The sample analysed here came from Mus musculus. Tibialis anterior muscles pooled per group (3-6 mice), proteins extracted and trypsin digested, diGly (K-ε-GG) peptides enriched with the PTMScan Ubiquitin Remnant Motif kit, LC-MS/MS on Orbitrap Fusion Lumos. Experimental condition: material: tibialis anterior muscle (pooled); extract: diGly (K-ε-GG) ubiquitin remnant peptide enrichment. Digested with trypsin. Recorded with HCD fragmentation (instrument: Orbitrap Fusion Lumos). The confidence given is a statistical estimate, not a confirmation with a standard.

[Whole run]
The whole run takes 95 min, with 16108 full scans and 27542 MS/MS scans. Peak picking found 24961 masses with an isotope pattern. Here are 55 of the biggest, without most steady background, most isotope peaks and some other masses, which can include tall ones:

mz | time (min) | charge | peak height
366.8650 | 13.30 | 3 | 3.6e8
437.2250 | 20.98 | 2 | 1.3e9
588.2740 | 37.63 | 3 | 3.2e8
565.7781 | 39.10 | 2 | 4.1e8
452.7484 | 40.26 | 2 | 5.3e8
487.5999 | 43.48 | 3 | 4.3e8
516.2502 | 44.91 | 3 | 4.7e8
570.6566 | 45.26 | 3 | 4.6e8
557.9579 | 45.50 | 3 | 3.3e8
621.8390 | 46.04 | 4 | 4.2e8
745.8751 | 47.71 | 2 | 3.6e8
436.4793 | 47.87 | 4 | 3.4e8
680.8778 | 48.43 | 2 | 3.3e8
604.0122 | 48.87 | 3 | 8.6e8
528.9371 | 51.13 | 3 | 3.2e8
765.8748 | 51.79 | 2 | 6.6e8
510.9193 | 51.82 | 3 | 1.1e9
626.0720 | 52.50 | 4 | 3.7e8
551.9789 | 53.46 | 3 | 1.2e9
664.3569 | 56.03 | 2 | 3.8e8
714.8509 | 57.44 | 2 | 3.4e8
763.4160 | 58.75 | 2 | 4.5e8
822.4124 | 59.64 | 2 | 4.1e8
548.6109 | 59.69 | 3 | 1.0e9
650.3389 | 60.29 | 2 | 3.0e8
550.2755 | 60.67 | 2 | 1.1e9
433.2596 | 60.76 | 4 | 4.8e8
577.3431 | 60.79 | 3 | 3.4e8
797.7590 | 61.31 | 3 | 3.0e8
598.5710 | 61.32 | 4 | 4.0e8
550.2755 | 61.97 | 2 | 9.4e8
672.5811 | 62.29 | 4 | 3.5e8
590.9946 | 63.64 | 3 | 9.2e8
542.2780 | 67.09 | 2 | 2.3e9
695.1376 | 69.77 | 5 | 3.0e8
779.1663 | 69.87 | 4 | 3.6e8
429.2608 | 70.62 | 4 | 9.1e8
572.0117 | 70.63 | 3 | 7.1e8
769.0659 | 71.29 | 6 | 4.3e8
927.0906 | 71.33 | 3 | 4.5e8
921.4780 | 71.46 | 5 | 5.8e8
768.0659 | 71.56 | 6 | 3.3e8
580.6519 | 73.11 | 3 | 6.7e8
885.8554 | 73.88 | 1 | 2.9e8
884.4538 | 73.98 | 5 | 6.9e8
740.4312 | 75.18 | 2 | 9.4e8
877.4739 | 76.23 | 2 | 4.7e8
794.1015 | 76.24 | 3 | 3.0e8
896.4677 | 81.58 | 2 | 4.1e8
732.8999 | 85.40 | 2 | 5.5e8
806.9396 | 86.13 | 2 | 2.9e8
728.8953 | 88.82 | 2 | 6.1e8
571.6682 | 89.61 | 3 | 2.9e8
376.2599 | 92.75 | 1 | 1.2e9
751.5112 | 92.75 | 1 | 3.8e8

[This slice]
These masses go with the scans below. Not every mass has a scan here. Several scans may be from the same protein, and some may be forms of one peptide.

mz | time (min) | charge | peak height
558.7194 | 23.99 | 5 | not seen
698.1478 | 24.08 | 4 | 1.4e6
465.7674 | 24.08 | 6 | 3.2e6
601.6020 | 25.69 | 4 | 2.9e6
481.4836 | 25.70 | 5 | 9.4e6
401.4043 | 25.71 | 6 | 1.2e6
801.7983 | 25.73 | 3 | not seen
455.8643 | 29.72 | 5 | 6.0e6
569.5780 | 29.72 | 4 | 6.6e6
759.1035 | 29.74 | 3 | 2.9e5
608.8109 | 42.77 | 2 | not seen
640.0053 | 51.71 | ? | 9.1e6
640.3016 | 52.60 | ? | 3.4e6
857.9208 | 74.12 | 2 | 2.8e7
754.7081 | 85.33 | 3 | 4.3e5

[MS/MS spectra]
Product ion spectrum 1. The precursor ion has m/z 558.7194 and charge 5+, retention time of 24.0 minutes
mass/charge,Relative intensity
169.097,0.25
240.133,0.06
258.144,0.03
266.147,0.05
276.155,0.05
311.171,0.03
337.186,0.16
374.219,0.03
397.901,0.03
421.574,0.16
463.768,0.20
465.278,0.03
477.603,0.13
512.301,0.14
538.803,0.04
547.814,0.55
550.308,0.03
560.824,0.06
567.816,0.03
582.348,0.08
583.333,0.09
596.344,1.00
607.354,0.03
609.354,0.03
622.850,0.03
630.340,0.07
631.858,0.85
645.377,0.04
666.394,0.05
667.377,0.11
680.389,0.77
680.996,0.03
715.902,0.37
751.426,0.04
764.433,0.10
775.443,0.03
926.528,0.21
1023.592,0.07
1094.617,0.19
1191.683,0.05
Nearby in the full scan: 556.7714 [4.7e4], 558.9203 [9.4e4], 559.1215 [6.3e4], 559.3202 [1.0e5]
Candidate sequences:
1. K[GG]DVKKPAAAPAPAPAPAPAPAKPKEEK: weak, 40%
2. KDVKK[GG]PAAAPAPAPAPAPAPAKPKEEK: very weak, 25%
3. KDVK[GG]KPAAAPAPAPAPAPAPAKPKEEK: very weak, 25%
Localization is not certain.
Source protein: Myosin light chain 1/3, skeletal muscle isoform (Myl1, P05977)
Peak labels for the first candidate: PA internal = 169.097, PAA internal = 240.133, y2-H2O = 258.144, PAP internal = 266.147, y2 = 276.155, PAAA internal = 311.171, APAP internal = 337.186, b10+++ = 374.219, b11+++ = 397.901, y12+++ = 421.574, y8++ = 463.768, PAPAK internal = 465.278, y14+++ = 477.603, b9++ = 512.301, y10-H2O++ = 538.803, y10++ = 547.814, b10++ = 560.824, y11++ = 583.333, b11++ = 596.344, y12-H2O++ = 622.850, y5 = 630.340, y12++ = 631.858, y13++ = 667.377, b13++ = 680.389, y14++ = 715.902, y15++ = 751.426, b15++ = 764.433, y8 = 926.528, b9 = 1023.592, y10 = 1094.617, b11 = 1191.683

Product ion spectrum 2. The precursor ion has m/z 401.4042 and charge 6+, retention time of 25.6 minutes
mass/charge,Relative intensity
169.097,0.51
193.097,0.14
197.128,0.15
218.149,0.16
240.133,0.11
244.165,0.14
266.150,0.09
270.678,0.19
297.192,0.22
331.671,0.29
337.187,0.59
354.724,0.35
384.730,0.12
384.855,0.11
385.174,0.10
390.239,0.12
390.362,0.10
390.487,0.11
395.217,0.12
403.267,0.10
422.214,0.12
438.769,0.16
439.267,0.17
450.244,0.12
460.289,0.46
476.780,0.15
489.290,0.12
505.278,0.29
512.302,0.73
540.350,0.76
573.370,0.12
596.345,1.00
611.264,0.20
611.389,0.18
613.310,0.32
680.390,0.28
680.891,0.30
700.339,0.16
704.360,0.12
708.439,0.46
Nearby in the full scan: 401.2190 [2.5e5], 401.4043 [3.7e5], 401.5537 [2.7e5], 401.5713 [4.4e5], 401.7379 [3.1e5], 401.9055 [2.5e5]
Candidate sequences:
1. K[GG]DVKKPAAAPAPAPAPAPAPAKPK: weak, 60%
2. KDVK[GG]KPAAAPAPAPAPAPAPAKPK: very weak, 15%
3. KDVKK[GG]PAAAPAPAPAPAPAPAKPK: very weak, 10%
Localization is not certain.
Source protein: Myosin light chain 1/3, skeletal muscle isoform (Myl1, P05977)
Peak labels for the first candidate: PA internal = 169.097, PAA internal = 240.133, y2 = 244.165, PAP internal = 266.150, y5++ = 270.678, KPA internal = 297.192, APAP internal = 337.187, y7++ = 354.724, y8++ = 390.239, y9++ = 438.769, y9++ isotope = 439.267, b8++ = 476.780, PAPAPA internal = 505.278, b9++ = 512.302, y5 = 540.350, b11++ = 596.345, y6 = 611.389, b13++ = 680.390, b13++ isotope = 680.891, y7 = 708.439

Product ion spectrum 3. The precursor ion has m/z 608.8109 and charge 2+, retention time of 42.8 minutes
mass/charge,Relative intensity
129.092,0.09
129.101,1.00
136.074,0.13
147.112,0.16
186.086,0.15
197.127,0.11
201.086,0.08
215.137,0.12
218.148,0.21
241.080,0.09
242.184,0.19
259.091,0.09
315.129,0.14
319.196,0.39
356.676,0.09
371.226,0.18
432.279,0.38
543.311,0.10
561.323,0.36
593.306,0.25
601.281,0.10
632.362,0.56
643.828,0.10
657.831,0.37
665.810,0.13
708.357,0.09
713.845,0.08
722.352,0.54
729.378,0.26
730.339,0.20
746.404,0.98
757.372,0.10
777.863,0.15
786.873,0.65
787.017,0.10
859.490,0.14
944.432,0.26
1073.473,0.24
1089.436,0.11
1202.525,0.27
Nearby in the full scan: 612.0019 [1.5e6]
Candidate sequences: not identified
Some peaks fit a peptide that may have been co-isolated: IKELTERAEDEEEINAELTAK/4 at m/z 608.56, with y1 = 147.112, y2 = 218.148, b2 = 242.184, y3 = 319.196, b3 = 371.226, y4 = 432.279, y5 = 561.323, y6 = 632.362, y7 = 746.404, y8 = 859.490

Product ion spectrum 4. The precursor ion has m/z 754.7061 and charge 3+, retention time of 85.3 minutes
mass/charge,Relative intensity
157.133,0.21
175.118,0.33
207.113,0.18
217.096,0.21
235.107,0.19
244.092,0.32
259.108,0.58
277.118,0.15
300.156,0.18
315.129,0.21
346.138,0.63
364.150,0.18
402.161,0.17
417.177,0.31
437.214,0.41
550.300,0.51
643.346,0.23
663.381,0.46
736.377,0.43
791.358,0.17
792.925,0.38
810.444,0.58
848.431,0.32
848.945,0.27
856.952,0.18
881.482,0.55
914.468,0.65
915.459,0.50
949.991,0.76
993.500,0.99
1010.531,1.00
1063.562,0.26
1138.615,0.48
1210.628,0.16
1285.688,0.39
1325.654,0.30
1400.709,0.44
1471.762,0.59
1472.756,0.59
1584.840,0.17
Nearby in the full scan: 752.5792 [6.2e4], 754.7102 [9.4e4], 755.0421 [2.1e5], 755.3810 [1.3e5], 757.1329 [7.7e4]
Candidate sequences:
1. [Acetyl]-SFSADQIADFKEAFLLFDR: very strong, 99%
Source protein: a variant or close relative of Myosin light chain 1/3, skeletal muscle isoform (Myl1, P05977)
Peak labels: y1 = 175.118, FS-CO internal = 207.113, FS-H2O internal = 217.096, FS internal = 235.107, DQ internal = 244.092, b2-H2O = 259.108, b2 = 277.118, IAD internal = 300.156, ADQ internal = 315.129, b3-H2O = 346.138, b3 = 364.150, SADQ internal = 402.161, b4-H2O = 417.177, y3 = 437.214, y4 = 550.300, y10++ = 643.346, y5 = 663.381, y12++ = 736.377, b7 = 791.358, y13++ = 792.925, y6 = 810.444, y14-NH3++ = 848.431, y14++ = 856.952, y7 = 881.482, y15++ = 914.468, y16++ = 949.991, y17++ = 993.500, y8 = 1010.531, y9 = 1138.615, y10 = 1285.688, y11 = 1400.709, y12 = 1471.762, y12 isotope = 1472.756, y13 = 1584.840

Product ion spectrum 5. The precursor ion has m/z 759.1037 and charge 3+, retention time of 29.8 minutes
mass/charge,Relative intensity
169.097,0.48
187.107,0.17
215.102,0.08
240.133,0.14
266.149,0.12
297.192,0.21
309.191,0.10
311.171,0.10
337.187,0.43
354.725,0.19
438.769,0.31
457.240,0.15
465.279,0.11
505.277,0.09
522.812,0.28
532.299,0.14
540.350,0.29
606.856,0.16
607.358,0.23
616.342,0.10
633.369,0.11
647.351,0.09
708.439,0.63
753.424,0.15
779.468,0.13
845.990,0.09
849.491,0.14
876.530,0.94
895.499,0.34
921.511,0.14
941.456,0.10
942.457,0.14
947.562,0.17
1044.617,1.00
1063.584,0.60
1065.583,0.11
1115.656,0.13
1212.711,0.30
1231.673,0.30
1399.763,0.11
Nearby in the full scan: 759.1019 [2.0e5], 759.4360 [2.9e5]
Candidate sequences:
1. DVK[GG]KPAAAPAPAPAPAPAPAKPK: very strong, 98%
Source protein: Myosin light chain 1/3, skeletal muscle isoform (Myl1, P05977)
Peak labels: PA internal = 169.097, a2 = 187.107, b2 = 215.102, PAA internal = 240.133, PAP internal = 266.149, KPA internal = 297.192, PAAA internal = 311.171, APAP internal = 337.187, y7++ = 354.725, y9++ = 438.769, b3 = 457.240, PAPAK internal = 465.279, PAPAPA internal = 505.277, y11++ = 522.812, b10++ = 532.299, y5 = 540.350, y13++ = 606.856, y13++ isotope = 607.358, b12++ = 616.342, y7 = 708.439, b6 = 753.424, y8 = 779.468, y19++ = 845.990, y9 = 876.530, b8 = 895.499, y10 = 947.562, y11 = 1044.617, b10 = 1063.584, y12 = 1115.656, y13 = 1212.711, b12 = 1231.673, b14 = 1399.763

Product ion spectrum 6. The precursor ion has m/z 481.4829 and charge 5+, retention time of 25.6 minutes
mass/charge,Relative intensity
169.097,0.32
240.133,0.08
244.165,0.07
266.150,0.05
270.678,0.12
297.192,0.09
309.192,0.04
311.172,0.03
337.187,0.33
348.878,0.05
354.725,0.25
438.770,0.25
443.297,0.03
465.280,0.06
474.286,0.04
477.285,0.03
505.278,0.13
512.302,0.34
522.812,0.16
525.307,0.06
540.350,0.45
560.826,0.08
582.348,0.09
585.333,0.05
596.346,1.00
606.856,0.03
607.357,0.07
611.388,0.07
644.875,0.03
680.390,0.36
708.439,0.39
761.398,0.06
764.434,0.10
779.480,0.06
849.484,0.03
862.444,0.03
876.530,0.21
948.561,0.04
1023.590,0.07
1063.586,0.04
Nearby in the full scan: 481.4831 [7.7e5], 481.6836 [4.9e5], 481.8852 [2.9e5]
Compared with scan 5, the neutral mass is about 128.09 Da heavier. Recurring here: scan 5's y5, y7, y7++, y8, y9, y9++, y11++ and y13++. Moved by the same mass, divided by the ion's charge: scan 5's b3 to 585.333 (b4 here), b8 to 1023.590 (b9 here), b10++ to 596.346 (b11++ here), b12++ to 680.390 (b13++ here).
Candidate sequences:
1. KDVK[GG]KPAAAPAPAPAPAPAPAKPK: weak, 60%
2. K[GG]DVKKPAAAPAPAPAPAPAPAKPK: very weak, 35%
Localization is not certain.
Source protein: Myosin light chain 1/3, skeletal muscle isoform (Myl1, P05977)
Peak labels for the first candidate: PA internal = 169.097, PAA internal = 240.133, y2 = 244.165, PAP internal = 266.150, y5++ = 270.678, KPA internal = 297.192, PAAA internal = 311.172, APAP internal = 337.187, y11+++ = 348.878, y7++ = 354.725, y9++ = 438.770, y4 = 443.297, PAPAK internal = 465.280, y10++ = 474.286, PAPAPA internal = 505.278, b9++ = 512.302, y11++ = 522.812, y5 = 540.350, b10++ = 560.826, b4 = 585.333, b11++ = 596.346, y13++ = 606.856, y6 = 611.388, b12++ = 644.875, b13++ = 680.390, y7 = 708.439, b15++ = 764.434, y8 = 779.480, y9 = 876.530, b9 = 1023.590

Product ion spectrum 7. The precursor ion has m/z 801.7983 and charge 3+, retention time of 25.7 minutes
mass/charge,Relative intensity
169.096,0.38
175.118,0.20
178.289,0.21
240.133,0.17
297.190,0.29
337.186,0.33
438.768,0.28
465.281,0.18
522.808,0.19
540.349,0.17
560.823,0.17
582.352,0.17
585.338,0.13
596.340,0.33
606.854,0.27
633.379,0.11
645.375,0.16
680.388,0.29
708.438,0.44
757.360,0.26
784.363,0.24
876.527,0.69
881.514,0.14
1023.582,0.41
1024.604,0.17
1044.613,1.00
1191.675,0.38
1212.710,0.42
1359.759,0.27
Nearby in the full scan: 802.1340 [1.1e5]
Compared with scan 5, the neutral mass is about 128.08 Da heavier. Shared peaks include that scan's y5, y7, y9, y9++, y11, y11++, y13 and y13++. Moved by the same mass, divided by the ion's charge: that scan's b6 to 881.514 (b7 here), b8 to 1023.582 (b9 here), b10 to 1191.675 (b11 here), b10++ to 596.340 (b11++ here), b12 to 1359.759 (b13 here).
Candidate sequences:
1. KDVK[GG]KPAAAPAPAPAPAPAPAKPK: weak, 60%
2. KDVKK[GG]PAAAPAPAPAPAPAPAKPK: very weak, 20%
3. K[GG]DVKKPAAAPAPAPAPAPAPAKPK: very weak, 10%
Localization is not certain.
Source protein: Myosin light chain 1/3, skeletal muscle isoform (Myl1, P05977)
Peak labels for the first candidate: PA internal = 169.096, PAA internal = 240.133, KPA internal = 297.190, APAP internal = 337.186, y9++ = 438.768, PAPAK internal = 465.281, y11++ = 522.808, y5 = 540.349, b10++ = 560.823, b4 = 585.338, b11++ = 596.340, y13++ = 606.854, b13++ = 680.388, y7 = 708.438, y9 = 876.527, b7 = 881.514, b9 = 1023.582, y11 = 1044.613, b11 = 1191.675, y13 = 1212.710, b13 = 1359.759

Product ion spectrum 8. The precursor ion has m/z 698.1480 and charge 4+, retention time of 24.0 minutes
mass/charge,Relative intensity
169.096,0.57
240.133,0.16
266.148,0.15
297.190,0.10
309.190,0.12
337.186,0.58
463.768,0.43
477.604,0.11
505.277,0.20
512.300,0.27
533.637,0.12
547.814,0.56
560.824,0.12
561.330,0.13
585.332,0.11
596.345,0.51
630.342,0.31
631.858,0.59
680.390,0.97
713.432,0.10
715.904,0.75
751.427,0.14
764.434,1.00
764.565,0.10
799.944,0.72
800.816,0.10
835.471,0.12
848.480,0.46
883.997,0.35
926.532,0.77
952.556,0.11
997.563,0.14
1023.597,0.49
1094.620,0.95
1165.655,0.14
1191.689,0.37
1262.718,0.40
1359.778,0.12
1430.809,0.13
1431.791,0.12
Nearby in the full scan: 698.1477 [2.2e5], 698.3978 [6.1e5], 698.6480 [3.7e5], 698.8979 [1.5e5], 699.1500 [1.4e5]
Candidate sequences:
1. KDVK[GG]KPAAAPAPAPAPAPAPAKPKEEK: weak, 60%
2. KDVKK[GG]PAAAPAPAPAPAPAPAKPKEEK: very weak, 35%
Localization is not certain.
Source protein: Myosin light chain 1/3, skeletal muscle isoform (Myl1, P05977)
Peak labels for the first candidate: PA internal = 169.096, PAA internal = 240.133, PAP internal = 266.148, KPA internal = 297.190, APAP internal = 337.186, y8++ = 463.768, y14+++ = 477.604, PAPAPA internal = 505.277, b9++ = 512.300, y16+++ = 533.637, y10++ = 547.814, b10++ = 560.824, b10++ isotope = 561.330, b4 = 585.332, b11++ = 596.345, y5 = 630.342, y12++ = 631.858, b13++ = 680.390, b5 = 713.432, y14++ = 715.904, y15++ = 751.427, b15++ = 764.434, y16++ = 799.944, y17++ = 835.471, b17++ = 848.480, y18++ = 883.997, y8 = 926.532, b8 = 952.556, y9 = 997.563, b9 = 1023.597, y10 = 1094.620, y11 = 1165.655, b11 = 1191.689, y12 = 1262.718, b13 = 1359.778, y14 = 1430.809

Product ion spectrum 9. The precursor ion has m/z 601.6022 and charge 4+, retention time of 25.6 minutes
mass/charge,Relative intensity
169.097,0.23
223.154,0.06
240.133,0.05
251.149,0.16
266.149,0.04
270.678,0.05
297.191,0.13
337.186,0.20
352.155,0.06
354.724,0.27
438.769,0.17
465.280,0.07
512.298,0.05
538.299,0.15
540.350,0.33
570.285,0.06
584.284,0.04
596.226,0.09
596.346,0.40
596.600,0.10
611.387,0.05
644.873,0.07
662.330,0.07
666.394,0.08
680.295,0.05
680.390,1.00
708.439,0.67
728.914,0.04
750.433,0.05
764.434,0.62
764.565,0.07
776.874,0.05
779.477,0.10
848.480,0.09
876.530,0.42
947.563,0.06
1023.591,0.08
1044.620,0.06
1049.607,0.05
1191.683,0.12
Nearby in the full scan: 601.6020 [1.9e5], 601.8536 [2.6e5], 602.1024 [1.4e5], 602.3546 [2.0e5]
Candidate sequences:
1. KDVK[GG]KPAAAPAPAPAPAPAPAKPK: very weak, 30%
2. K[GG]DVKKPAAAPAPAPAPAPAPAKPK: very weak, 30%
3. KDVKK[GG]PAAAPAPAPAPAPAPAKPK: very weak, 30%
Localization is not certain.
Source protein: Myosin light chain 1/3, skeletal muscle isoform (Myl1, P05977)
Peak labels for the first candidate: PA internal = 169.097, PAA internal = 240.133, PAP internal = 266.149, y5++ = 270.678, KPA internal = 297.191, APAP internal = 337.186, y7++ = 354.724, y9++ = 438.769, PAPAK internal = 465.280, b9++ = 512.298, y5 = 540.350, b11++ = 596.346, y6 = 611.387, b12++ = 644.873, b13++ = 680.390, y7 = 708.439, b14++ = 728.914, b15++ = 764.434, y8 = 779.477, b17++ = 848.480, y9 = 876.530, y10 = 947.563, b9 = 1023.591, y11 = 1044.620, b11 = 1191.683

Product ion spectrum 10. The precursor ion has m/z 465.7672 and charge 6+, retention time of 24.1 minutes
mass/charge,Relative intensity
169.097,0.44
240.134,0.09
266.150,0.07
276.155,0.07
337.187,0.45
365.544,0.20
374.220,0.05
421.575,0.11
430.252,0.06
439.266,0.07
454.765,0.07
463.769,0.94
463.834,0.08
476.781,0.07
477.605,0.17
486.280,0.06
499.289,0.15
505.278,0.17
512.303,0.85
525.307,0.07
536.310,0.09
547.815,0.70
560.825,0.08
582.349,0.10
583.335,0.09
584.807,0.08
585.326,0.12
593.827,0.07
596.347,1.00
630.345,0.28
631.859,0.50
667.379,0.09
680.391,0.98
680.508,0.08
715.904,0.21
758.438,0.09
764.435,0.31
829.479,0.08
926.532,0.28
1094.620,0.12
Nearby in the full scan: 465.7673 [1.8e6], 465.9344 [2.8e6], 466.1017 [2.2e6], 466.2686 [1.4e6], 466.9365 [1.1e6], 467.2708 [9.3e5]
Candidate sequences:
1. KDVK[GG]KPAAAPAPAPAPAPAPAKPKEEK: weak, 45%
2. K[GG]DVKKPAAAPAPAPAPAPAPAKPKEEK: weak, 40%
3. KDVKK[GG]PAAAPAPAPAPAPAPAKPKEEK: very weak, 15%
Localization is not certain.
Source protein: Myosin light chain 1/3, skeletal muscle isoform (Myl1, P05977)
Peak labels for the first candidate: PA internal = 169.097, PAA internal = 240.134, PAP internal = 266.150, y2 = 276.155, APAP internal = 337.187, y10+++ = 365.544, b10+++ = 374.220, y12+++ = 421.575, b12+++ = 430.252, y8-H2O++ = 454.765, y8++ = 463.769, b8++ = 476.781, y14+++ = 477.605, b14+++ = 486.280, y9++ = 499.289, PAPAPA internal = 505.278, b9++ = 512.303, y10++ = 547.815, b10++ = 560.825, y11++ = 583.335, b11++ = 596.347, y5 = 630.345, y12++ = 631.859, y13++ = 667.379, b13++ = 680.391, y14++ = 715.904, y6 = 758.438, b15++ = 764.435, y7 = 829.479, y8 = 926.532, y10 = 1094.620

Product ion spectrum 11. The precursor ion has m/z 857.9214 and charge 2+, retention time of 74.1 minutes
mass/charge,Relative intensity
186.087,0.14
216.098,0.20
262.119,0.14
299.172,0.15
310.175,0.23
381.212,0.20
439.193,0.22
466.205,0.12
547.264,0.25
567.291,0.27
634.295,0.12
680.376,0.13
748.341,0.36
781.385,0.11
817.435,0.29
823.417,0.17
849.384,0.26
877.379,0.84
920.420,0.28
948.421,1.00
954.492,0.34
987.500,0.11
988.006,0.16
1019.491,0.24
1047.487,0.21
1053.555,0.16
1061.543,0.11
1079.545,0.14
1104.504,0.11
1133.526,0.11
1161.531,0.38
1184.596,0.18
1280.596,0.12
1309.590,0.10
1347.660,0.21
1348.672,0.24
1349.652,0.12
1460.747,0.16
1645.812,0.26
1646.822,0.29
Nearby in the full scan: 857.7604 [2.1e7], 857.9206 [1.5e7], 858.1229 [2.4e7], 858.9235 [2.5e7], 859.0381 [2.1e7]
Candidate sequences: no peptide assigned

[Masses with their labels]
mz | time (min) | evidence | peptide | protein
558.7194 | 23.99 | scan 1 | K[GG]DVKKPAAAPAPAPAPAPAPAKPKEEK (site uncertain) | Myl1
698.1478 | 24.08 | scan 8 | KDVK[GG]KPAAAPAPAPAPAPAPAKPKEEK (site uncertain) | Myl1
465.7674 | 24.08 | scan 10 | KDVK[GG]KPAAAPAPAPAPAPAPAKPKEEK (site uncertain) | Myl1
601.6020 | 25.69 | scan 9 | KDVK[GG]KPAAAPAPAPAPAPAPAKPK (site uncertain) | Myl1
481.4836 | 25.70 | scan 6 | KDVK[GG]KPAAAPAPAPAPAPAPAKPK (site uncertain) | Myl1
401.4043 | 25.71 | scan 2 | K[GG]DVKKPAAAPAPAPAPAPAPAKPK (site uncertain) | Myl1
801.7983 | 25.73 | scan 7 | KDVK[GG]KPAAAPAPAPAPAPAPAKPK (site uncertain) | Myl1
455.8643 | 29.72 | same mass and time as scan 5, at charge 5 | DVK[GG]KPAAAPAPAPAPAPAPAKPK | Myl1
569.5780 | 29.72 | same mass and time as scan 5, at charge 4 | DVK[GG]KPAAAPAPAPAPAPAPAKPK | Myl1
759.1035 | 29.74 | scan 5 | DVK[GG]KPAAAPAPAPAPAPAPAKPK | Myl1
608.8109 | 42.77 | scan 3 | no label | -
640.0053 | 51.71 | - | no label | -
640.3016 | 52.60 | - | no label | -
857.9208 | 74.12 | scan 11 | no label | -
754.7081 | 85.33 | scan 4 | [Acetyl]-SFSADQIADFKEAFLLFDR | a variant or close relative of Myl1

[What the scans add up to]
- Scans 1, 2, 4, 5, 6, 7, 8, 9 and 10: 4 peptides of Myosin light chain 1/3, skeletal muscle isoform (Myl1, P05977) or of its close relatives.